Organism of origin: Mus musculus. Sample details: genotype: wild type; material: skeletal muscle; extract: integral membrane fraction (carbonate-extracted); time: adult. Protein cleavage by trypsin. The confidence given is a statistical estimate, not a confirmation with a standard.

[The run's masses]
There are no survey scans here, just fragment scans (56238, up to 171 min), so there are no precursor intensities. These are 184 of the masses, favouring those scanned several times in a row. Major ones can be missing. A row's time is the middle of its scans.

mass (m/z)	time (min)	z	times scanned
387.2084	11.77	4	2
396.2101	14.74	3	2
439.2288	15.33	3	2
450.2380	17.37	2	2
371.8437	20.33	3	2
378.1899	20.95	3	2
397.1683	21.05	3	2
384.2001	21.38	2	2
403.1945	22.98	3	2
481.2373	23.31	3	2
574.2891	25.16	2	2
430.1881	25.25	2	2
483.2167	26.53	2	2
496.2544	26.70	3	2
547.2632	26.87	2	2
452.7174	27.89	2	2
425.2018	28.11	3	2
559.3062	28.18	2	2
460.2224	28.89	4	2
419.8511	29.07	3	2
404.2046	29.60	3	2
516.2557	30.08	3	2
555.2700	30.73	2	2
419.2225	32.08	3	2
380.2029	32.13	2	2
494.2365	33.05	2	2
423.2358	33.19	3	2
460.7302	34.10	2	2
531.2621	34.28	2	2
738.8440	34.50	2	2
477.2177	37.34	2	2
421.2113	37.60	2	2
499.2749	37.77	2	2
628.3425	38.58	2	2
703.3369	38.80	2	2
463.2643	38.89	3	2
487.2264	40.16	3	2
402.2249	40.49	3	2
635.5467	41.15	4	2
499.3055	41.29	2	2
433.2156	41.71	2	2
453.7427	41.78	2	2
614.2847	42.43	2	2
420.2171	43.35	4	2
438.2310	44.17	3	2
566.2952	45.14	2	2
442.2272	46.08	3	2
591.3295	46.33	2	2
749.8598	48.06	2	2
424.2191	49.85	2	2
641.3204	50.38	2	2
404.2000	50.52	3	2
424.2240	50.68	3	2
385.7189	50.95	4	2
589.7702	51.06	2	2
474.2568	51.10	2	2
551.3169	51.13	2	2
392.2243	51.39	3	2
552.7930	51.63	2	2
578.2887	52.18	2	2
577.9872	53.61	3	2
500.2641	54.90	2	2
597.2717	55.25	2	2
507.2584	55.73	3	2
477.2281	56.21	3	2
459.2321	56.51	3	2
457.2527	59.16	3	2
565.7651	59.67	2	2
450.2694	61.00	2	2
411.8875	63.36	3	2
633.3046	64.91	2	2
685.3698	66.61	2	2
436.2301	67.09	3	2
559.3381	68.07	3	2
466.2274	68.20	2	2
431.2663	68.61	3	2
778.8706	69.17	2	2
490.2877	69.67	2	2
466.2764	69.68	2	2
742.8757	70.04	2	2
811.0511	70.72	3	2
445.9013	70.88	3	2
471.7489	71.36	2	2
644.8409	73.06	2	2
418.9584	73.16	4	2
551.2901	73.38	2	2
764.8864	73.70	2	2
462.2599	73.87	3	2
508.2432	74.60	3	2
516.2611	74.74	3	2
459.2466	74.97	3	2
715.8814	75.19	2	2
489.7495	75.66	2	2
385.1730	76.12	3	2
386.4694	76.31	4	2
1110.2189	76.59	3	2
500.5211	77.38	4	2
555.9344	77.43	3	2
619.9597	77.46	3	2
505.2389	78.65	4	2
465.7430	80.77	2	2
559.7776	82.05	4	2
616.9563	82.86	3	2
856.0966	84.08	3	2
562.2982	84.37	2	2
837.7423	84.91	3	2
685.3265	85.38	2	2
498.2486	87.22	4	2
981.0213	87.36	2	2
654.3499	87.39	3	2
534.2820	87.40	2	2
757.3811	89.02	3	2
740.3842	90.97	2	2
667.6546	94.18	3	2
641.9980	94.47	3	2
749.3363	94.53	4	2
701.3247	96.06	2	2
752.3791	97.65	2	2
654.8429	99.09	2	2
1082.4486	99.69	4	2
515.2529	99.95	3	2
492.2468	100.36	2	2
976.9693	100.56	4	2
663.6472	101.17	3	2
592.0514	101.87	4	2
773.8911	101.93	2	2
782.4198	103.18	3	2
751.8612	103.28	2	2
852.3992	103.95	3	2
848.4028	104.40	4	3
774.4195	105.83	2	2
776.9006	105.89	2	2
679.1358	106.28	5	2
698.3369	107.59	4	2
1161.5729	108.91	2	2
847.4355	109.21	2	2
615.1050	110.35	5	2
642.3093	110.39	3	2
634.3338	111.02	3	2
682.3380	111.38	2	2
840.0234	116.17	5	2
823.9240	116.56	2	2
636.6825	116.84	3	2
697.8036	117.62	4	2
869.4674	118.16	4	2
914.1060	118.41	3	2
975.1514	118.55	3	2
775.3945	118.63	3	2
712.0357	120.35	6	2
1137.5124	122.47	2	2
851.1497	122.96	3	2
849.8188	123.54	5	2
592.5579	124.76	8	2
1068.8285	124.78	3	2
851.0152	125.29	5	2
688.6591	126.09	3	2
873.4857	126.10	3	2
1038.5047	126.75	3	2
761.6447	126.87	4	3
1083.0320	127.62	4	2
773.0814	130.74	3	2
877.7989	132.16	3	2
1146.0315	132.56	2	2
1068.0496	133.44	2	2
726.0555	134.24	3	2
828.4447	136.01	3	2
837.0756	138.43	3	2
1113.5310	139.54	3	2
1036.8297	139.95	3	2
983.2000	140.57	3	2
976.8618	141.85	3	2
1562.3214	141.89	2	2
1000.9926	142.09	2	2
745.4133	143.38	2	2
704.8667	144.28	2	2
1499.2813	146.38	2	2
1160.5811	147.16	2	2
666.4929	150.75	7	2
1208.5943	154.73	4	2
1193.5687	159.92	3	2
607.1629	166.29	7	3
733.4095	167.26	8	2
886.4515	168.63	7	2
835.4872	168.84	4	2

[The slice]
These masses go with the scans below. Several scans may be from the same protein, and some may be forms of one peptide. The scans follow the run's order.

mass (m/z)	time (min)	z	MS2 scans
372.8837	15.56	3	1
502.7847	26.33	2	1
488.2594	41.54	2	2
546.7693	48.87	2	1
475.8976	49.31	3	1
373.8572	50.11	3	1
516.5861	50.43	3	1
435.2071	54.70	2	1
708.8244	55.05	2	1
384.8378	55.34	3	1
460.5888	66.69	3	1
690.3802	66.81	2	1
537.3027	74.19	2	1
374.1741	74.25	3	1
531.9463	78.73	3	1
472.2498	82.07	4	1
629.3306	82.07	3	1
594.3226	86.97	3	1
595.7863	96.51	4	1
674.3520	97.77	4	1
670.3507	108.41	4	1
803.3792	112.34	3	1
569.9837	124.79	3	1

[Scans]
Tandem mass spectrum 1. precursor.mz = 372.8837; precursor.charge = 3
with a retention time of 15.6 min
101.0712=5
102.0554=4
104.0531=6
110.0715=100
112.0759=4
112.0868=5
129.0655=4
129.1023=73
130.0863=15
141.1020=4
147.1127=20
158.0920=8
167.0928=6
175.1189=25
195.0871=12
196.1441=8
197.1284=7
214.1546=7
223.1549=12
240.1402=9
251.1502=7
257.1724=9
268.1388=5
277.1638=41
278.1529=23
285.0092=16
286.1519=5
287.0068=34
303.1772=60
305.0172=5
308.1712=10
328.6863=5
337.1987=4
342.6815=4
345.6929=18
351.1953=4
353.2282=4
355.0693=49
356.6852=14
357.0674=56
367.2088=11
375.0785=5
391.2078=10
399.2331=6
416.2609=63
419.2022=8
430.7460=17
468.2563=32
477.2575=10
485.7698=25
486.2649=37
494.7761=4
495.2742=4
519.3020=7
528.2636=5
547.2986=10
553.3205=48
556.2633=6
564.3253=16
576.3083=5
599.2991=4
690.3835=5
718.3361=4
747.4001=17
Ranking:
1) KQLGHHIGAR | 99%
Explained peaks: 101.0712 -> imm Q, 110.0715 -> imm H, 112.0868 -> imm R-NH3, 129.0655 -> int GA, 158.0920 -> y1-NH3, 167.0928 -> int GH-CO, 175.1189 -> y1, 195.0871 -> int GH, 223.1549 -> int HI-CO, 251.1502 -> int HI, 277.1638 -> y5++, 286.1519 -> y3-NH3, 303.1772 -> y3, 308.1712 -> int LGH, 342.6815 -> b6-NH3++, 345.6929 -> y6++, 351.1953 -> b6++, 367.2088 -> parent-NH3+++, 399.2331 -> y4-NH3, 416.2609 -> y4, 430.7460 -> y8++, 486.2649 -> y9-NH3++, 494.7761 -> y9++, 495.2742 -> y9++ isotope, 547.2986 -> b5-NH3, 553.3205 -> y5, 564.3253 -> b5, 690.3835 -> y6, 747.4001 -> y7

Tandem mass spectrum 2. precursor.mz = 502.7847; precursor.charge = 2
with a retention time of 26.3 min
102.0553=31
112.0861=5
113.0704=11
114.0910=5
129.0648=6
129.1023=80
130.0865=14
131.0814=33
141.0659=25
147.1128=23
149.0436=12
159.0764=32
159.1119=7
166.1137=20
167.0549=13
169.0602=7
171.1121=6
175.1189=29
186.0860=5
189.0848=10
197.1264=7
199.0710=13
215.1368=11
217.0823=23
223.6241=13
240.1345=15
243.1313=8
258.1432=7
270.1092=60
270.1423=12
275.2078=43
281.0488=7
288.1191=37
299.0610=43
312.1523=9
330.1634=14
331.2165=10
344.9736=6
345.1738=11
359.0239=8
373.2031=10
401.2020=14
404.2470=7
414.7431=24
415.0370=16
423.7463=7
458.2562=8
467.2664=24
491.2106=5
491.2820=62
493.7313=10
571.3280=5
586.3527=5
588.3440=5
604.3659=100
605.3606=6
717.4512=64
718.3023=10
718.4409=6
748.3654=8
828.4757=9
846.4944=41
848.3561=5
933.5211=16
Ranking:
1) ASEIISEKK | 99%
Explained peaks: 102.0553 -> imm E, 129.1023 -> y1-H2O, 130.0865 -> y1-NH3, 131.0814 -> a2, 141.0659 -> b2-H2O, 147.1128 -> y1, 159.0764 -> b2, 199.0710 -> int SE-H2O, 217.0823 -> int SE, 240.1345 -> int EK-H2O, 258.1432 -> int EK, 270.1092 -> b3-H2O, 275.2078 -> y2, 288.1191 -> b3, 330.1634 -> int SEI, 345.1738 -> int SEK, 401.2020 -> b4, 404.2470 -> y3, 414.7431 -> y7-H2O++, 423.7463 -> y7++, 458.2562 -> y8-H2O++, 467.2664 -> y8++, 491.2820 -> y4, 586.3527 -> y5-H2O, 604.3659 -> y5, 717.4512 -> y6, 828.4757 -> y7-H2O, 846.4944 -> y7, 933.5211 -> y8

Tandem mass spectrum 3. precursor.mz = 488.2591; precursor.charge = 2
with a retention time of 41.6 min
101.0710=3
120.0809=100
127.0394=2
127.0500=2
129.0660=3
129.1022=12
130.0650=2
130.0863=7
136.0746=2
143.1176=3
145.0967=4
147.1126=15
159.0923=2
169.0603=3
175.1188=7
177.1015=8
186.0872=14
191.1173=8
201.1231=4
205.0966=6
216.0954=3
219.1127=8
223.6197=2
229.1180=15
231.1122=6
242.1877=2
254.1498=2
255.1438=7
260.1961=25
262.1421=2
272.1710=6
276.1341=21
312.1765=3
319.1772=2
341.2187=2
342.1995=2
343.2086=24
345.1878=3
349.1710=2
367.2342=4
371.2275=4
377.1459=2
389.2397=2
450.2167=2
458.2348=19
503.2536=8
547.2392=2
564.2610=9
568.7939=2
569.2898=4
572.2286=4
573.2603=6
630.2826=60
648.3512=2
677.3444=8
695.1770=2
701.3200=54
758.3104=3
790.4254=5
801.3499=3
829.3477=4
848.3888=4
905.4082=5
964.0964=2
Ranking:
1) ANLINTSDK | 90%
Explained peaks: 129.1022 -> y1-H2O, 130.0863 -> y1-NH3, 147.1126 -> y1, 169.0603 -> b2-NH3, 186.0872 -> b2, 262.1421 -> y2, 349.1710 -> y3, 450.2167 -> y4, 547.2392 -> y5-NH3, 564.2610 -> y5, 677.3444 -> y6, 790.4254 -> y7

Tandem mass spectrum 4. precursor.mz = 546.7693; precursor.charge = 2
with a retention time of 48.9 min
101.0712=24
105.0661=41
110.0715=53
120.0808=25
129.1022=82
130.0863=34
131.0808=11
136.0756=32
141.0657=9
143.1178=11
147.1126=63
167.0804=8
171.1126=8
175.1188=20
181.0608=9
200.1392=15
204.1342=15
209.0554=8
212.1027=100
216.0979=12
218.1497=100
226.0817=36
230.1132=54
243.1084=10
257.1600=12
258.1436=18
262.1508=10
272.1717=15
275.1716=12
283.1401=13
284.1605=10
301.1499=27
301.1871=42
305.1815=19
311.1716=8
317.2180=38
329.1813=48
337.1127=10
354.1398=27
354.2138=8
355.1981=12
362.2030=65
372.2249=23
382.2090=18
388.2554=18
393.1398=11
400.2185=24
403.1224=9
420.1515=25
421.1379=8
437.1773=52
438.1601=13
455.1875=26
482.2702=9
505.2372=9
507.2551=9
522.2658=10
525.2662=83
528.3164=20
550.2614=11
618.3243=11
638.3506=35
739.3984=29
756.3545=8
Ranking:
1) [Gln->pyro-Glu]-QNQTLYSQK | 99%
Explained peaks: 101.0712 -> imm Q, 129.1022 -> y1-H2O, 130.0863 -> y1-NH3, 136.0756 -> imm Y, 147.1126 -> y1, 209.0554 -> b2-NH3, 226.0817 -> b2, 257.1600 -> y2-H2O, 258.1436 -> y2-NH3, 275.1716 -> y2, 337.1127 -> b3-NH3, 354.1398 -> b3, 362.2030 -> y3, 437.1773 -> b4-H2O, 438.1601 -> b4-NH3, 455.1875 -> b4, 507.2551 -> y4-H2O, 525.2662 -> y4, 550.2614 -> b5-H2O, 638.3506 -> y5, 739.3984 -> y6

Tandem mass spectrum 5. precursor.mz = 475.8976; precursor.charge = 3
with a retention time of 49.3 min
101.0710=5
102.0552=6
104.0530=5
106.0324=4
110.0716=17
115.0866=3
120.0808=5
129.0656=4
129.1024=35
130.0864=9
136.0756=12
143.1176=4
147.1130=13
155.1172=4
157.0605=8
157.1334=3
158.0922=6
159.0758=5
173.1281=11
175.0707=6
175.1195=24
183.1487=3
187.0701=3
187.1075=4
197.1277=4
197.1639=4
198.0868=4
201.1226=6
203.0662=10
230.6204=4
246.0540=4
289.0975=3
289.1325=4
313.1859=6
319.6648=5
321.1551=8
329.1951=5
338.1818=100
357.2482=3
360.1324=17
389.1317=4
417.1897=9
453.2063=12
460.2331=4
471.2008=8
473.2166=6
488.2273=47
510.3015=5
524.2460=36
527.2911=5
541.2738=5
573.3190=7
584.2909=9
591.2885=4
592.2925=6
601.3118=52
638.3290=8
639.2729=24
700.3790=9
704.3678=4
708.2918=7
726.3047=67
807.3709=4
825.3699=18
Ranking:
1) KC[Carbamidomethyl]QALVSDADYR | 99%
Explained peaks: 101.0710 -> imm Q, 136.0756 -> imm Y, 158.0922 -> y1-NH3, 159.0758 -> int DA-CO, 175.0707 -> int SD-CO, 175.1195 -> y1, 187.0701 -> int DA, 187.1075 -> int VS, 203.0662 -> int SD, 289.0975 -> int C[Carbamidomethyl]Q, 289.1325 -> b2, 313.1859 -> int QAL, 321.1551 -> y2-NH3, 338.1818 -> y2, 360.1324 -> int C[Carbamidomethyl]QA, 389.1317 -> int SDAD, 417.1897 -> b3, 453.2063 -> y3, 460.2331 -> a4, 471.2008 -> b4-NH3, 473.2166 -> int C[Carbamidomethyl]QAL, 488.2273 -> b4, 524.2460 -> y4, 573.3190 -> a5, 584.2909 -> b5-NH3, 601.3118 -> b5, 639.2729 -> y5, 700.3790 -> b6, 708.2918 -> y6-H2O, 726.3047 -> y6, 825.3699 -> y7

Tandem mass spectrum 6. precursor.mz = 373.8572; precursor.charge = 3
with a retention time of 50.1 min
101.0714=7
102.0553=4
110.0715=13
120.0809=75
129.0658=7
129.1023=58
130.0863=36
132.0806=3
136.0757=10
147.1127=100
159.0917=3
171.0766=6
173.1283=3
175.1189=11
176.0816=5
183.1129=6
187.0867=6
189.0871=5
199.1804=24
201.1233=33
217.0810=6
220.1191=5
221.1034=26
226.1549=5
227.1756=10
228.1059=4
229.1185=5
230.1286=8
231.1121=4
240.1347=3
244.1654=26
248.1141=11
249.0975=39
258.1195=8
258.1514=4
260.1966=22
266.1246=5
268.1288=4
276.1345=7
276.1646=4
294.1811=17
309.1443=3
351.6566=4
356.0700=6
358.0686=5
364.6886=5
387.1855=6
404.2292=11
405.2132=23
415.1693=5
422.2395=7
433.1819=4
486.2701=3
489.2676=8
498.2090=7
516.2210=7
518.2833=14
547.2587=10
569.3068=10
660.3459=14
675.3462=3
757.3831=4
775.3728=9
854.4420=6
Ranking:
1) QHPSTFQFK | 99%
Explained peaks: 101.0714 -> a1, 110.0715 -> imm H, 120.0809 -> imm F, 129.1023 -> y1-H2O, 130.0863 -> y1-NH3, 147.1127 -> y1, 171.0766 -> int ST-H2O, 189.0871 -> int ST, 248.1141 -> b2-H2O, 249.0975 -> b2-NH3, 266.1246 -> b2, 276.1345 -> b5++, 294.1811 -> y2, 404.2292 -> y3-H2O, 405.2132 -> y3-NH3, 422.2395 -> y3, 433.1819 -> b4-NH3, 569.3068 -> y4, 757.3831 -> y6, 854.4420 -> y7

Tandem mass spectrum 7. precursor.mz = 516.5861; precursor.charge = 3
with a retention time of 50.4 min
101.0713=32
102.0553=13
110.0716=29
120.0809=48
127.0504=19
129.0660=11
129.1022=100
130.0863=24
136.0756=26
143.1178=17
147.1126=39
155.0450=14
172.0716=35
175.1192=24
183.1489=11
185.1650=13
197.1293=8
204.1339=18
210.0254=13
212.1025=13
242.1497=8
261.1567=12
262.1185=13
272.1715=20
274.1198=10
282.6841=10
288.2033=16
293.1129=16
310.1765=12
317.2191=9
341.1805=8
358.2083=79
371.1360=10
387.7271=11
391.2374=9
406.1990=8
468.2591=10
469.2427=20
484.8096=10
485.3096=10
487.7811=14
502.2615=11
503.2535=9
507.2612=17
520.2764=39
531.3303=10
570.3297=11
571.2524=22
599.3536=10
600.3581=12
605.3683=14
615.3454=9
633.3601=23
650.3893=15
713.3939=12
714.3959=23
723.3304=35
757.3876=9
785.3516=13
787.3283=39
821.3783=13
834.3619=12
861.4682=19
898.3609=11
Ranking:
1) KVYELQSENM[Oxidation]YK | 99%
Explained peaks: 101.0713 -> imm Q, 102.0553 -> imm E, 129.1022 -> y1-H2O, 130.0863 -> y1-NH3, 136.0756 -> imm Y, 147.1126 -> y1, 310.1765 -> y2, 391.2374 -> b3, 406.1990 -> int YEL, 502.2615 -> b4-H2O, 503.2535 -> b4-NH3, 520.2764 -> b4, 571.2524 -> y4, 605.3683 -> a5, 615.3454 -> b5-H2O, 633.3601 -> b5, 723.3304 -> y6-CH4SO, 787.3283 -> y6, 898.3609 -> y7-NH3

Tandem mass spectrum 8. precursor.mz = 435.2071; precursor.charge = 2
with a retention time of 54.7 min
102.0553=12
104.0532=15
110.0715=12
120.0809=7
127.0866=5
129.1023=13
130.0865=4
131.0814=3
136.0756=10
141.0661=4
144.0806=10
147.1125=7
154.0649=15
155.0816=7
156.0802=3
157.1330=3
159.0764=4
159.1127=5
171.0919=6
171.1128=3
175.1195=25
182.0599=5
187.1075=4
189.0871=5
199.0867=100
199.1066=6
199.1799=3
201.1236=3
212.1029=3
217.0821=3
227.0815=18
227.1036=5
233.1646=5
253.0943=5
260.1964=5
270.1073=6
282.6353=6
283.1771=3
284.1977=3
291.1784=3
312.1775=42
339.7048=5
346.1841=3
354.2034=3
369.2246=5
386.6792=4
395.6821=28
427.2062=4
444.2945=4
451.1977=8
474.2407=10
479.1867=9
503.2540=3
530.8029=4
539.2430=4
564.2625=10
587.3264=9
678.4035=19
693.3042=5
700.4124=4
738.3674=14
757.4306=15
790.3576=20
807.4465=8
Ranking:
1) MGYEELK | 90%
Explained peaks: 102.0553 -> imm E, 104.0532 -> imm M, 129.1023 -> y1-H2O, 130.0865 -> y1-NH3, 136.0756 -> imm Y, 147.1125 -> y1, 260.1964 -> y2, 738.3674 -> y6
Apparently also in the isolation window: IGLIQGNR/2 at m/z 435.76, with 171.1128 -> b2, 175.1195 -> y1, 284.1977 -> b3, 346.1841 -> y3, 474.2407 -> y4, 587.3264 -> y5, 700.4124 -> y6, 757.4306 -> y7

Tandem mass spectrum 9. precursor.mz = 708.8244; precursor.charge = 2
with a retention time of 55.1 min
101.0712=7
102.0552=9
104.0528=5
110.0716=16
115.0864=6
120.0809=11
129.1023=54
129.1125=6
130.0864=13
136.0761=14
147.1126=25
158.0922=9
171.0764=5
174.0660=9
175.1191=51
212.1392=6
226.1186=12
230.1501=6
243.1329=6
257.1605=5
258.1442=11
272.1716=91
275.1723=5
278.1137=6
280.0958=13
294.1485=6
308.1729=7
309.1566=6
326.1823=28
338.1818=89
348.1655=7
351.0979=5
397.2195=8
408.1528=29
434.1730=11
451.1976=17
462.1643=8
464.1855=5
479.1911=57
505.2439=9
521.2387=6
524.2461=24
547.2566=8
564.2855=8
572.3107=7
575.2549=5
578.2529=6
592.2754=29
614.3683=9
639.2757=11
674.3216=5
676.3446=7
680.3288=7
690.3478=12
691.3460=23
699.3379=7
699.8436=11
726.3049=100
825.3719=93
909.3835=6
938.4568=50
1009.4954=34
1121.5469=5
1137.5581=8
Compared with scan 5, this peptide measures about 9.04 Da lighter. Shared peaks include scan 5's y1, y2, y4, y5, y6 and y7. Shifted by that mass: scan 5's b2 to 280.0958, b3 to 408.1528, b4 to 479.1911, b5 to 592.2754, b6 to 691.3460.
Ranking:
1) KC[Trioxidation]QALVSDADYR | 90%
Explained peaks: 101.0712 -> imm Q, 129.1125 -> imm R, 136.0761 -> imm Y, 158.0922 -> y1-NH3, 175.1191 -> y1, 280.0958 -> b2, 338.1818 -> y2, 351.0979 -> int C[Trioxidation]QA, 408.1528 -> b3, 451.1976 -> a4, 462.1643 -> b4-NH3, 479.1911 -> b4, 524.2461 -> y4, 575.2549 -> b5-NH3, 592.2754 -> b5, 639.2757 -> y5, 674.3216 -> b6-NH3, 691.3460 -> b6, 726.3049 -> y6, 825.3719 -> y7, 938.4568 -> y8, 1009.4954 -> y9, 1137.5581 -> y10

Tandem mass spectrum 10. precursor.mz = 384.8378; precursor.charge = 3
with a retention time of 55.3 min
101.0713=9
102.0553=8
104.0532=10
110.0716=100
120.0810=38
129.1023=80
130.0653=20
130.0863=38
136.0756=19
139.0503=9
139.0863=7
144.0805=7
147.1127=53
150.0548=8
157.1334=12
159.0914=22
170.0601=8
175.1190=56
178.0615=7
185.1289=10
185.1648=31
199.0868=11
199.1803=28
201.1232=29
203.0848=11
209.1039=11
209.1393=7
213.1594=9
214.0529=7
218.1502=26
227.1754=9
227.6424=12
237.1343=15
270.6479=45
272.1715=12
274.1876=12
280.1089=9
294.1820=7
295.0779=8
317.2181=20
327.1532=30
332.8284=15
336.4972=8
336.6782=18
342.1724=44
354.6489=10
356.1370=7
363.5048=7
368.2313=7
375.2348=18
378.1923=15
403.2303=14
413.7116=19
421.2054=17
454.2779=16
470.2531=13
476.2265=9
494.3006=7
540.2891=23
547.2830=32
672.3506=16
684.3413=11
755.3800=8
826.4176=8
Ranking:
1) M[Oxidation]M[Oxidation]WSMHVAK | 99%
Explained peaks: 104.0532 -> imm M, 110.0716 -> imm H, 129.1023 -> y1-H2O, 130.0863 -> y1-NH3, 147.1127 -> y1, 159.0914 -> imm W, 201.1232 -> y2-NH3, 218.1502 -> y2, 227.6424 -> y4++, 295.0779 -> b2, 317.2181 -> y3, 336.6782 -> y6++, 356.1370 -> int SMH, 363.5048 -> parent-CH4SO+++, 421.2054 -> y7-NH3++, 454.2779 -> y4, 672.3506 -> y6

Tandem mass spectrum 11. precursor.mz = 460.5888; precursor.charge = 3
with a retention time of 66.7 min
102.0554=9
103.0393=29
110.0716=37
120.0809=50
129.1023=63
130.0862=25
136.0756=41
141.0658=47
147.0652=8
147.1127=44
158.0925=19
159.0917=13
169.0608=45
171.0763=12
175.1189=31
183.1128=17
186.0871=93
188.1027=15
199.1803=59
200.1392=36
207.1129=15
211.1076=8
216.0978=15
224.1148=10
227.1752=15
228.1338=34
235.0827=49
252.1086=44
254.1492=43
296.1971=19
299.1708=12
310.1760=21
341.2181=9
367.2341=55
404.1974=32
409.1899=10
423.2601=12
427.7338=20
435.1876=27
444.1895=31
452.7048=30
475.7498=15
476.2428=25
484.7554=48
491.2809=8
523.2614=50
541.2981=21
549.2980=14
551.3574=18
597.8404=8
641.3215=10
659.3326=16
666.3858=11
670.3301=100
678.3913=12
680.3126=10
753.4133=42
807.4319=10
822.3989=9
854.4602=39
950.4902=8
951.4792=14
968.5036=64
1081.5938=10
Relative to scan 3, this peptide measures about 404.24 Da heavier. The peaks in common include that scan's b2 and y1. Moved by the same mass: that scan's y2 to 666.3858 (y5 here), y3 to 753.4133 (y6 here), y4 to 854.4602 (y7 here), y5 to 968.5036 (y8 here), y6 to 1081.5938 (y9 here).
Ranking:
1) ANLINTSDKLYK | 99%
Explained peaks: 129.1023 -> y1-H2O, 130.0862 -> y1-NH3, 136.0756 -> imm Y, 147.1127 -> y1, 158.0925 -> a2, 169.0608 -> b2-NH3, 186.0871 -> b2, 299.1708 -> b3, 310.1760 -> y2, 341.2181 -> int NLI, 423.2601 -> y3, 427.7338 -> y7++, 475.7498 -> y8-H2O++, 476.2428 -> y8-NH3++, 484.7554 -> y8++, 541.2981 -> y9++, 551.3574 -> y4, 597.8404 -> y10++, 666.3858 -> y5, 753.4133 -> y6, 854.4602 -> y7, 950.4902 -> y8-H2O, 951.4792 -> y8-NH3, 968.5036 -> y8, 1081.5938 -> y9

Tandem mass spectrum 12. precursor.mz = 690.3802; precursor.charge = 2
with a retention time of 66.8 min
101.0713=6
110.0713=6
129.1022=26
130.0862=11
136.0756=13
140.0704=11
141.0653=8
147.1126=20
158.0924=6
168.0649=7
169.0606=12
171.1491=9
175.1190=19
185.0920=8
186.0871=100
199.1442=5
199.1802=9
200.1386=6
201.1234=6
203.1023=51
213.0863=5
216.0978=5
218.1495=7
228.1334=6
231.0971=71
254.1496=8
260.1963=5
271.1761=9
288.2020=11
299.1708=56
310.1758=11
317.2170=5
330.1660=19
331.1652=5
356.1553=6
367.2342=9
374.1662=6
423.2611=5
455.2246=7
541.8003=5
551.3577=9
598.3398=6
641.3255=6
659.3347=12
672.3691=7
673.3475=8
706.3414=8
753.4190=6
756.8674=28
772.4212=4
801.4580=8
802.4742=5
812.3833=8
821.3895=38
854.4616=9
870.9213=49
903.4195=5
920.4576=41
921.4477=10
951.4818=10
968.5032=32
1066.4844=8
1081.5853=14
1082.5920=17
Same neutral mass as scan 11, at another charge and at about the same time. Shared peaks include scan 11's y1, y2, y3, y4, y6, y7, y8 and y9.
Ranking:
1) ANLINTSDKLYK | 99%
Explained peaks: 129.1022 -> y1-H2O, 130.0862 -> y1-NH3, 136.0756 -> imm Y, 147.1126 -> y1, 158.0924 -> a2, 169.0606 -> b2-NH3, 186.0871 -> b2, 271.1761 -> a3, 299.1708 -> b3, 310.1758 -> y2, 423.2611 -> y3, 551.3577 -> y4, 753.4190 -> y6, 812.3833 -> b8-NH3, 854.4616 -> y7, 951.4818 -> y8-NH3, 968.5032 -> y8, 1081.5853 -> y9, 1082.5920 -> y9 isotope

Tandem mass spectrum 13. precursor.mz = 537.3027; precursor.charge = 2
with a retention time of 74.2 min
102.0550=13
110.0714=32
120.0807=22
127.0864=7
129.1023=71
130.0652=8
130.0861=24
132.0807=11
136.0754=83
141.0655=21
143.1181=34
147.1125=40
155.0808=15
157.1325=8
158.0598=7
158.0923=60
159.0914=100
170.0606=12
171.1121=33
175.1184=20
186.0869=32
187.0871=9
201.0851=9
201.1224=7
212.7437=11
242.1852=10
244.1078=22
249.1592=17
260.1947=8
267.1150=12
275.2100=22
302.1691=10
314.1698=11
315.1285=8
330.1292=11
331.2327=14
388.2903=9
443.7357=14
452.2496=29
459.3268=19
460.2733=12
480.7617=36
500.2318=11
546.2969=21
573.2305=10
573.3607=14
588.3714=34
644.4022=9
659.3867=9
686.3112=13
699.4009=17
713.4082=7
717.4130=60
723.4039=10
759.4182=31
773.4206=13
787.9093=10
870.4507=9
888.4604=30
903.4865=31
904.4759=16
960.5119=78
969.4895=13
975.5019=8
Ranking:
1) LGWEEALKK | 99%
Explained peaks: 102.0550 -> imm E, 129.1023 -> y1-H2O, 130.0861 -> y1-NH3, 143.1181 -> a2, 147.1125 -> y1, 159.0914 -> imm W, 171.1121 -> b2, 201.0851 -> int EA, 242.1852 -> int LK, 244.1078 -> int GW, 275.2100 -> y2, 314.1698 -> int EAL, 330.1292 -> int EEA, 388.2903 -> y3, 443.7357 -> y7-NH3++, 452.2496 -> y7++, 459.3268 -> y4, 480.7617 -> y8++, 588.3714 -> y5, 686.3112 -> b6, 699.4009 -> y6-H2O, 717.4130 -> y6, 903.4865 -> y7, 960.5119 -> y8
Apparently also in the isolation window: VAMNILNSGR/2 at m/z 537.79, with 175.1184 -> y1, 546.2969 -> y5, 659.3867 -> y6, 773.4206 -> y7, 975.5019 -> y9

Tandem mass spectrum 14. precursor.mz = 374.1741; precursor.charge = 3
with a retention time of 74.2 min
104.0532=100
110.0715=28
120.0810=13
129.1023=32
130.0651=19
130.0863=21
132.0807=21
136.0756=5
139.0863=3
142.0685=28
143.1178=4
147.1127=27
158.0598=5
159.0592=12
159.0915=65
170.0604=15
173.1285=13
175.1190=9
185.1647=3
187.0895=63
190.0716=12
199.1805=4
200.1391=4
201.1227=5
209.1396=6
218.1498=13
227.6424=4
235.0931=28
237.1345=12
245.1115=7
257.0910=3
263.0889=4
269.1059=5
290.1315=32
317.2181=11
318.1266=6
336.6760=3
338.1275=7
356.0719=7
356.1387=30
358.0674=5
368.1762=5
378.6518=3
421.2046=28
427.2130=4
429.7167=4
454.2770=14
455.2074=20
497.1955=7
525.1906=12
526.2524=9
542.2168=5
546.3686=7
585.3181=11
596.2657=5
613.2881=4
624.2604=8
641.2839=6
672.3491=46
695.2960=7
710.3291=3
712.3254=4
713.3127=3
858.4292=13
Against scan 10, this peptide measures about 31.99 Da lighter. Recurring here: scan 10's y1, y2, y3, y4, y4++, y6 and y6++. Shifted by that mass: scan 10's b2 to 263.0889.
Ranking:
1) MMWSMHVAK | 99%
Explained peaks: 104.0532 -> imm M, 110.0715 -> imm H, 129.1023 -> y1-H2O, 130.0863 -> y1-NH3, 147.1127 -> y1, 159.0915 -> imm W, 200.1391 -> y2-H2O, 201.1227 -> y2-NH3, 209.1396 -> int HV-CO, 218.1498 -> y2, 227.6424 -> y4++, 235.0931 -> a2, 237.1345 -> int HV, 263.0889 -> b2, 269.1059 -> int MH, 290.1315 -> int MW-CO, 317.2181 -> y3, 318.1266 -> int MW, 336.6760 -> y6++, 338.1275 -> int SMH-H2O, 356.1387 -> int SMH, 368.1762 -> int MHV, 421.2046 -> y7-NH3++, 429.7167 -> y7++, 454.2770 -> y4, 455.2074 -> int SMHV, 542.2168 -> int WSMH, 585.3181 -> y5, 672.3491 -> y6, 858.4292 -> y7

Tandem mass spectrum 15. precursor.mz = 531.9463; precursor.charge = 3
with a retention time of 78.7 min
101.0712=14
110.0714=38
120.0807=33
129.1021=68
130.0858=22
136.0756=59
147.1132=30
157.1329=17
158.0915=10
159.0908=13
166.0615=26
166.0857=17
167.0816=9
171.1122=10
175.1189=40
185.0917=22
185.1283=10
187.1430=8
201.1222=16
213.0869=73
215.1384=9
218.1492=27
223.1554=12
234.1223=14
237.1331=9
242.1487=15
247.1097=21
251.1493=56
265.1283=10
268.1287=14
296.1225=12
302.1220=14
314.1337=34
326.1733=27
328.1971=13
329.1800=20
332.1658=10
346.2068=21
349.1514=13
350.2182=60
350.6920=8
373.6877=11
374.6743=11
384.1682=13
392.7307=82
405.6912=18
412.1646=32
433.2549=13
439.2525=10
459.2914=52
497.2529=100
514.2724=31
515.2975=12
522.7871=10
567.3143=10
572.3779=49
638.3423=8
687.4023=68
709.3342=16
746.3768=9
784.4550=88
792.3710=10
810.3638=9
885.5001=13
Ranking:
1) IHVM[Oxidation]PDTPDILQAK | 99%
Explained peaks: 101.0712 -> imm Q, 110.0714 -> imm H, 129.1021 -> y1-H2O, 130.0858 -> y1-NH3, 147.1132 -> y1, 185.0917 -> int PD-CO, 201.1222 -> y2-NH3, 213.0869 -> int PD, 218.1492 -> y2, 223.1554 -> a2, 237.1331 -> int HV, 242.1487 -> int LQ, 247.1097 -> int VM[Oxidation], 251.1493 -> b2, 296.1225 -> int PDT-H2O, 314.1337 -> int PDT, 328.1971 -> y3-H2O, 329.1800 -> y3-NH3, 346.2068 -> y3, 350.2182 -> b3, 384.1682 -> int HVM[Oxidation], 392.7307 -> y7++, 405.6912 -> b7++, 433.2549 -> b4-CH4SO, 439.2525 -> int PDIL, 459.2914 -> y4, 497.2529 -> b4, 567.3143 -> int PDILQ, 572.3779 -> y5, 687.4023 -> y6, 709.3342 -> b6, 746.3768 -> b7-CH4SO, 784.4550 -> y7, 792.3710 -> b7-H2O, 885.5001 -> y8

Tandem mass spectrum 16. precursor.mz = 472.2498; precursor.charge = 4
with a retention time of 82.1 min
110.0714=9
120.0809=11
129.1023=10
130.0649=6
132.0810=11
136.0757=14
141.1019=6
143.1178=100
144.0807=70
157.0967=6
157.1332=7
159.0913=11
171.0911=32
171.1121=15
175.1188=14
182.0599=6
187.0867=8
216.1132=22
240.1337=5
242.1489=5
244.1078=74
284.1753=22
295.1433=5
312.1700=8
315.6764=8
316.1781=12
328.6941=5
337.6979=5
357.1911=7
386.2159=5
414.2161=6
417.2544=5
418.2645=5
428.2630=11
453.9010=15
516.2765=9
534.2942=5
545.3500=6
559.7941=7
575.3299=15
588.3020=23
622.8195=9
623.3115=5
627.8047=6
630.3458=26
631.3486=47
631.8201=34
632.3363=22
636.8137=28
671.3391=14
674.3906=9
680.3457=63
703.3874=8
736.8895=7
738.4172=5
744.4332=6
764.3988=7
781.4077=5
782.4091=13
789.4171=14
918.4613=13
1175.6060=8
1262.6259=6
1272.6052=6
Ranking:
1) GIGWIPSGSLEDEKNKR | 99%
Explained peaks: 143.1178 -> a2, 159.0913 -> imm W, 171.1121 -> b2, 175.1188 -> y1, 216.1132 -> int GW-CO, 244.1078 -> int GW, 328.6941 -> y5-H2O++, 337.6979 -> y5++, 357.1911 -> int IGW, 386.2159 -> y6-H2O++, 414.2161 -> b4, 417.2544 -> y3, 453.9010 -> y12+++, 516.2765 -> y8++, 545.3500 -> y4, 559.7941 -> y9++, 588.3020 -> y10++, 622.8195 -> y11-H2O++, 623.3115 -> y11-NH3++, 631.8201 -> y11++, 671.3391 -> y12-H2O++, 674.3906 -> y5, 680.3457 -> y12++, 736.8895 -> y13++, 789.4171 -> y6, 918.4613 -> y7, 1175.6060 -> y10, 1262.6259 -> y11

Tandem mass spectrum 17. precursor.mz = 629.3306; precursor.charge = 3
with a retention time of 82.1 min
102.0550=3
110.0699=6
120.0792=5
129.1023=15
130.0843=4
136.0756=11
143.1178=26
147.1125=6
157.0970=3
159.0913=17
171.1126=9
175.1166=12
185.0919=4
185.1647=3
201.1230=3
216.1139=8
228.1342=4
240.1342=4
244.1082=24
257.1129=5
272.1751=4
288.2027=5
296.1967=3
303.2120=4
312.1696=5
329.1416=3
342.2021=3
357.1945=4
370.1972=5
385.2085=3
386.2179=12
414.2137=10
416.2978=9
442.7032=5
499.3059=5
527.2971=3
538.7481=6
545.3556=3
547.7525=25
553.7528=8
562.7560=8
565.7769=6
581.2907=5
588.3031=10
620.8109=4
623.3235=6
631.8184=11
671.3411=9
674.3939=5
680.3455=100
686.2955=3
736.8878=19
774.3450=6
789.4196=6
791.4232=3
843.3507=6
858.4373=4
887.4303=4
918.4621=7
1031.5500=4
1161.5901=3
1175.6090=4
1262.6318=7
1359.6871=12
Same neutral mass as scan 16, in a different charge state and at about the same time. The peaks in common include that scan's y6, y7, y10, y10++, y11, y11++, y12++ and y13++.
Ranking:
1) GIGWIPSGSLEDEKNKR | 99%
Explained peaks: 102.0550 -> imm E, 143.1178 -> a2, 157.0970 -> int PS-CO, 159.0913 -> imm W, 171.1126 -> b2, 175.1166 -> y1, 185.0919 -> int PS, 201.1230 -> int SL, 216.1139 -> int GW-CO, 228.1342 -> b3, 244.1082 -> int GW, 303.2120 -> y2, 357.1945 -> int IGW, 386.2179 -> a4, 414.2137 -> b4, 499.3059 -> a5, 527.2971 -> b5, 545.3556 -> y4, 588.3031 -> y10++, 623.3235 -> parent-H2O+++, 631.8184 -> y11++, 671.3411 -> y12-H2O++, 674.3939 -> y5, 680.3455 -> y12++, 736.8878 -> y13++, 789.4196 -> y6, 858.4373 -> y15++, 918.4621 -> y7, 1031.5500 -> y8, 1175.6090 -> y10, 1262.6318 -> y11, 1359.6871 -> y12

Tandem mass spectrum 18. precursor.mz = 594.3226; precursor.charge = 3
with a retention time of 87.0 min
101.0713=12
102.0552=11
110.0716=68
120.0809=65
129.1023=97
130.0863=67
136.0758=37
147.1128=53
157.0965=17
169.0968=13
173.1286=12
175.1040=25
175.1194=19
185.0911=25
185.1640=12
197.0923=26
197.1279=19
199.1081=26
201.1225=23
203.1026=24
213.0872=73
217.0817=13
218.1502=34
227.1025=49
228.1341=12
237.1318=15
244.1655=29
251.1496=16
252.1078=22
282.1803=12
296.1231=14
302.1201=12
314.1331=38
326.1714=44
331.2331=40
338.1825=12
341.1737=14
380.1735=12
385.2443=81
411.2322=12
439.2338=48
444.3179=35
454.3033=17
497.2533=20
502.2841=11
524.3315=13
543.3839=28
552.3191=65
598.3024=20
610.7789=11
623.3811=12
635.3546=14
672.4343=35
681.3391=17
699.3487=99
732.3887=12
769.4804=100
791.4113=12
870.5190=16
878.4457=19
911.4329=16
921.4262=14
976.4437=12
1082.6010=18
Ranking:
1) TTVHIM[Oxidation]PDTPEVILAK | 99%
Explained peaks: 102.0552 -> imm E, 110.0716 -> imm H, 129.1023 -> y1-H2O, 130.0863 -> y1-NH3, 147.1128 -> y1, 185.0911 -> b2-H2O, 199.1081 -> int TP, 201.1225 -> y2-NH3, 203.1026 -> b2, 213.0872 -> int PD, 217.0817 -> int DT, 218.1502 -> y2, 227.1025 -> int PE, 251.1496 -> int HI, 296.1231 -> int PDT-H2O, 314.1331 -> int PDT, 326.1714 -> int PEV, 331.2331 -> y3, 338.1825 -> int TVH, 341.1737 -> b6-H2O++, 385.2443 -> y7++, 411.2322 -> a4, 439.2338 -> b4, 444.3179 -> y4, 497.2533 -> int VHIM[Oxidation], 543.3839 -> y5, 552.3191 -> b5, 610.7789 -> b11-H2O++, 635.3546 -> b6-CH4SO, 672.4343 -> y6, 681.3391 -> b6-H2O, 699.3487 -> b6, 769.4804 -> y7, 870.5190 -> y8, 911.4329 -> b8, 1082.6010 -> y10

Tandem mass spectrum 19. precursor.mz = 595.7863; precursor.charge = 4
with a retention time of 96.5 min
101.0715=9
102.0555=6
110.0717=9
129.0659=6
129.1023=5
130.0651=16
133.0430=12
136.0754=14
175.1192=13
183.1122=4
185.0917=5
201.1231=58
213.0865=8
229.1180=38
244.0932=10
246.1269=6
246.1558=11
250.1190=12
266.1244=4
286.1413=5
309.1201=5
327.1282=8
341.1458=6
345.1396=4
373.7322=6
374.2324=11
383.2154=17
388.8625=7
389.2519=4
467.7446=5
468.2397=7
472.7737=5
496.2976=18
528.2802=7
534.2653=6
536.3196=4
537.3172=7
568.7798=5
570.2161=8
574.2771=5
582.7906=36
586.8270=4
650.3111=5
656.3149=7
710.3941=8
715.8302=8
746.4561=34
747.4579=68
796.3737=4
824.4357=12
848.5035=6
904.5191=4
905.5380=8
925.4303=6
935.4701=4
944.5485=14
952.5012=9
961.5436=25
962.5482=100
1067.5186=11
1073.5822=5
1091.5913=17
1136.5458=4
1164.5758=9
Ranking:
1) NYLHQWTC[Carbamidomethyl]LPDQNDVIHAR | 99%
Explained peaks: 101.0715 -> imm Q, 110.0717 -> imm H, 133.0430 -> imm C(cam), 136.0754 -> imm Y, 175.1192 -> y1, 246.1558 -> y2, 250.1190 -> a2, 341.1458 -> int PDQ, 383.2154 -> y3, 388.8625 -> y10+++, 467.7446 -> y8-H2O++, 468.2397 -> y8-NH3++, 496.2976 -> y4, 534.2653 -> y9++, 570.2161 -> int PDQND, 574.2771 -> y10-NH3++, 582.7906 -> y10++, 656.3149 -> b5, 710.3941 -> y6, 824.4357 -> y7, 925.4303 -> b7-H2O, 935.4701 -> y8-NH3, 952.5012 -> y8, 1067.5186 -> y9, 1164.5758 -> y10
Apparently also in the isolation window: VEGGTPLFTLR/2 at m/z 595.33, with 229.1180 -> b2, 286.1413 -> b3, 389.2519 -> y3, 536.3196 -> y4, 746.4561 -> y6, 904.5191 -> y8, 961.5436 -> y9

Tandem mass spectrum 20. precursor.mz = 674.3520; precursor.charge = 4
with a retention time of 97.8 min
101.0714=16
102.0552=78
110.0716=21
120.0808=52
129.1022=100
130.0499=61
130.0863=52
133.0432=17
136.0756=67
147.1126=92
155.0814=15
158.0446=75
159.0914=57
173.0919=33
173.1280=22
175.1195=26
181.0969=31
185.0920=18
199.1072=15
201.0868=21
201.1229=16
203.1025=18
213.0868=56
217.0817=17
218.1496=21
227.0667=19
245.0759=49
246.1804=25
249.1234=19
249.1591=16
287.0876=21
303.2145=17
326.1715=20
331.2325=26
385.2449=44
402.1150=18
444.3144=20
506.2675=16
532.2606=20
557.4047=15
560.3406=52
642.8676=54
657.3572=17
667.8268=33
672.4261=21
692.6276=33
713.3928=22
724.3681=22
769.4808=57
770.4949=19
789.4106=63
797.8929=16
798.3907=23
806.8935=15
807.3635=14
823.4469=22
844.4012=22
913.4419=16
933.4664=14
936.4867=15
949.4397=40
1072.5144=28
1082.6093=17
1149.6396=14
Ranking:
1) EAWDKDKTQIHIM[Oxidation]PDTPDIILAK | 90%
Explained peaks: 101.0714 -> imm Q, 102.0552 -> a1, 110.0716 -> imm H, 129.1022 -> y1-H2O, 130.0863 -> y1-NH3, 147.1126 -> y1, 159.0914 -> imm W, 173.0919 -> a2, 201.0868 -> b2, 201.1229 -> y2-NH3, 218.1496 -> y2, 326.1715 -> int PDI, 331.2325 -> y3, 385.2449 -> y7++, 444.3144 -> y4, 557.4047 -> y5, 667.8268 -> b11-H2O++, 672.4261 -> y6, 724.3681 -> b12-H2O++, 769.4808 -> y7, 797.8929 -> b13-H2O++, 798.3907 -> b13-H2O++ isotope, 806.8935 -> b13++, 1082.6093 -> y10

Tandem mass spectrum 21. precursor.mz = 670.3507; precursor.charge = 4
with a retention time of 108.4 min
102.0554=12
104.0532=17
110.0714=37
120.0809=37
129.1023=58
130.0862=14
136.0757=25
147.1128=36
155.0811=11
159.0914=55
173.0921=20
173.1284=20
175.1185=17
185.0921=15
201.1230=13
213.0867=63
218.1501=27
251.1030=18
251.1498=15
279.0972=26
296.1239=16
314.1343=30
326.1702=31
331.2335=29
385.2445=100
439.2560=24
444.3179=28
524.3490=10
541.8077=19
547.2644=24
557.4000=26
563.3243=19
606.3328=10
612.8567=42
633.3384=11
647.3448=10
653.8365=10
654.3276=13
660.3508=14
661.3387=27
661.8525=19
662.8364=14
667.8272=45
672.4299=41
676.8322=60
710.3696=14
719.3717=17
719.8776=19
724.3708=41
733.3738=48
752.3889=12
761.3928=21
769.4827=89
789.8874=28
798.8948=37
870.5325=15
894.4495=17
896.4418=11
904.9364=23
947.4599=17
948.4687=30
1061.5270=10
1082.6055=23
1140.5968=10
Compared with scan 20, this peptide measures about 16.01 Da lighter. Shared peaks include that scan's y2, y3, y4, y5, y6, y7, y7++ and y10. Moved by the same mass, divided by the ion's charge: scan 20's b13++ to 798.8948.
Ranking:
1) EAWDKDKTQIHIMPDTPDIILAK | 99%
Explained peaks: 102.0554 -> a1, 104.0532 -> imm M, 110.0714 -> imm H, 129.1023 -> y1-H2O, 130.0862 -> y1-NH3, 147.1128 -> y1, 159.0914 -> imm W, 173.0921 -> a2, 185.0921 -> int PD-CO, 201.1230 -> y2-NH3, 213.0867 -> int PD, 218.1501 -> y2, 251.1498 -> int IH, 296.1239 -> int PDT-H2O, 314.1343 -> int PDT, 326.1702 -> int PDI, 331.2335 -> y3, 385.2445 -> y7++, 439.2560 -> int PDII, 444.3179 -> y4, 541.8077 -> y10++, 557.4000 -> y5, 667.8272 -> b11-H2O++, 672.4299 -> y6, 676.8322 -> b11++, 724.3708 -> b12-H2O++, 733.3738 -> b12++, 769.4827 -> y7, 789.8874 -> b13-H2O++, 798.8948 -> b13++, 870.5325 -> y8, 904.9364 -> b15++, 1082.6055 -> y10

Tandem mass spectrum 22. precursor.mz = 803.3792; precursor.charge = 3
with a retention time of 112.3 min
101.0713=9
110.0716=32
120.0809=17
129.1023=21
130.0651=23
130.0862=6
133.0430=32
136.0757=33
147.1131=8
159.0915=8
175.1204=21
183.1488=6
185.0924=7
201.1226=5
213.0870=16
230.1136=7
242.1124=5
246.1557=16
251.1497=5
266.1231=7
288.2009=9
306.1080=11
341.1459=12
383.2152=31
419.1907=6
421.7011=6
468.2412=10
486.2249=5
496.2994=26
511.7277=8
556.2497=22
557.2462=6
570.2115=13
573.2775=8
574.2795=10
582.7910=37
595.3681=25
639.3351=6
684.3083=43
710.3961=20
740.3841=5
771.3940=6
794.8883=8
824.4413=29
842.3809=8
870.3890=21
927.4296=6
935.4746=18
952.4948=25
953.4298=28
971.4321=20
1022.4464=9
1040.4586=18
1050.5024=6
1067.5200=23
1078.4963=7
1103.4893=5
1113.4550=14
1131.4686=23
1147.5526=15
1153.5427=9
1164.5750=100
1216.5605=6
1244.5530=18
Compared with scan 19, the neutral mass is about 28.00 Da heavier. Shared peaks include scan 19's y3, y4, y6, y7, y8, y9, y10 and y10++. Moved by the same mass: scan 19's b5 to 684.3083.
Ranking:
1) [Formyl]-NYLHQWTC[Carbamidomethyl]LPDQNDVIHAR | 90%
Explained peaks: 101.0713 -> imm Q, 110.0716 -> imm H, 133.0430 -> imm C(cam), 136.0757 -> imm Y, 159.0915 -> imm W, 175.1204 -> y1, 185.0924 -> int PD-CO, 213.0870 -> int PD, 246.1557 -> y2, 251.1497 -> int LH, 266.1231 -> int HQ, 306.1080 -> b2, 341.1459 -> int PDQ, 383.2152 -> y3, 419.1907 -> b3, 468.2412 -> y8-NH3++, 486.2249 -> b7++, 496.2994 -> y4, 556.2497 -> b4, 570.2115 -> int PDQND, 574.2795 -> y10-NH3++, 582.7910 -> y10++, 595.3681 -> y5, 639.3351 -> y11++, 684.3083 -> b5, 710.3961 -> y6, 824.4413 -> y7, 870.3890 -> b6, 935.4746 -> y8-NH3, 952.4948 -> y8, 953.4298 -> b7-H2O, 971.4321 -> b7, 1050.5024 -> y9-NH3, 1067.5200 -> y9, 1113.4550 -> b8-H2O, 1131.4686 -> b8, 1147.5526 -> y10-NH3, 1164.5750 -> y10, 1216.5605 -> a9, 1244.5530 -> b9

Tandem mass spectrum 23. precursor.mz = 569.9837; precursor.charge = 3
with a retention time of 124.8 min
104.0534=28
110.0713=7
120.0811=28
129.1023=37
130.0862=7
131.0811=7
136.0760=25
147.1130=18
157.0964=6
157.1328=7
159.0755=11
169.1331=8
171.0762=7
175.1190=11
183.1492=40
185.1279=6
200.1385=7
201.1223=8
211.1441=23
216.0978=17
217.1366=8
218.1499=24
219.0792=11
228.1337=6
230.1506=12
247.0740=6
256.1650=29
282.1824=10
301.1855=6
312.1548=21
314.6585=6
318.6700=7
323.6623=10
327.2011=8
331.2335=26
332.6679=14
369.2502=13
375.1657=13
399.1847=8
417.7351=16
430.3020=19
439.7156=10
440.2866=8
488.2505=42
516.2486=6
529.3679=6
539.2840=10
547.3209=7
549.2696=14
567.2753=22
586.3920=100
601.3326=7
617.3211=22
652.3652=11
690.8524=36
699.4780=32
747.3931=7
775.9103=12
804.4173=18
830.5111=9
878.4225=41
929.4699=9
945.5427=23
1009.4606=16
Ranking:
1) TKYSSPVDMLGVVLAK | 99%
Explained peaks: 104.0534 -> imm M, 129.1023 -> y1-H2O, 130.0862 -> y1-NH3, 136.0760 -> imm Y, 147.1130 -> y1, 157.0964 -> int GV, 157.1328 -> int LA-CO, 185.1279 -> int LA, 200.1385 -> y2-H2O, 201.1223 -> y2-NH3, 218.1499 -> y2, 219.0792 -> int DM-CO, 230.1506 -> b2, 247.0740 -> int DM, 256.1650 -> int GVV, 312.1548 -> int PVD, 323.6623 -> b6-H2O++, 331.2335 -> y3, 332.6679 -> b6++, 369.2502 -> int LGVV, 399.1847 -> int SPVD, 430.3020 -> y4, 439.7156 -> b8++, 529.3679 -> y5, 539.2840 -> a5, 549.2696 -> b5-H2O, 567.2753 -> b5, 586.3920 -> y6, 699.4780 -> y7, 830.5111 -> y8, 878.4225 -> b8, 945.5427 -> y9, 1009.4606 -> b9

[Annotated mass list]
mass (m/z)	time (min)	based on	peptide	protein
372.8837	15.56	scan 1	KQLGHHIGAR	Neb
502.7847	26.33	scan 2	ASEIISEKK	Neb
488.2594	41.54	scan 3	ANLINTSDK	Neb
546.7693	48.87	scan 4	[Gln->pyro-Glu]-QNQTLYSQK	Neb
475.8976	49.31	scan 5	KC[Carbamidomethyl]QALVSDADYR	Neb
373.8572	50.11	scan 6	QHPSTFQFK	Neb
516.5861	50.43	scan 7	KVYELQSENM[Oxidation]YK	Neb
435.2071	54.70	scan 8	MGYEELK	Neb
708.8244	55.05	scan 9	KC[Trioxidation]QALVSDADYR	Neb
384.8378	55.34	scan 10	M[Oxidation]M[Oxidation]WSMHVAK	Neb
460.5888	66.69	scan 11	ANLINTSDKLYK	Neb
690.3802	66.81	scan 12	ANLINTSDKLYK	Neb
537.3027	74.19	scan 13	LGWEEALKK	Neb
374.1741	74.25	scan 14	MMWSMHVAK	Neb
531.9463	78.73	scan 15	IHVM[Oxidation]PDTPDILQAK	Neb
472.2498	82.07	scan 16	GIGWIPSGSLEDEKNKR	Neb
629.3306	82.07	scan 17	GIGWIPSGSLEDEKNKR	Neb
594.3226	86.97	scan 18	TTVHIM[Oxidation]PDTPEVILAK	Neb
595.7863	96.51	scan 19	NYLHQWTC[Carbamidomethyl]LPDQNDVIHAR	Neb
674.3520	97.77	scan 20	EAWDKDKTQIHIM[Oxidation]PDTPDIILAK	Neb
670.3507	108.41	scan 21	EAWDKDKTQIHIMPDTPDIILAK	Neb
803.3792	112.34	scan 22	[Formyl]-NYLHQWTC[Carbamidomethyl]LPDQNDVIHAR	Neb
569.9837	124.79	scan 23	TKYSSPVDMLGVVLAK	Neb

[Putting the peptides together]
- Scans 1, 2, 3, 4, 5, 6, 7, 8, 9, 10, 11, 12, 13, 14, 15, 16, 17, 18, 19, 20, 21, 22 and 23: 17 peptides of Nebulin (Neb, A0A571BF58). These scans cover residues 2201-2209, 2243-2265, 2269-2277, 2366-2377, 2397-2408, 2433-2441, 2477-2518, 2552-2561, 2569-2577, 2593-2608, 2621-2639, 2659-2675 and 2727-2742 of its 7523 residues.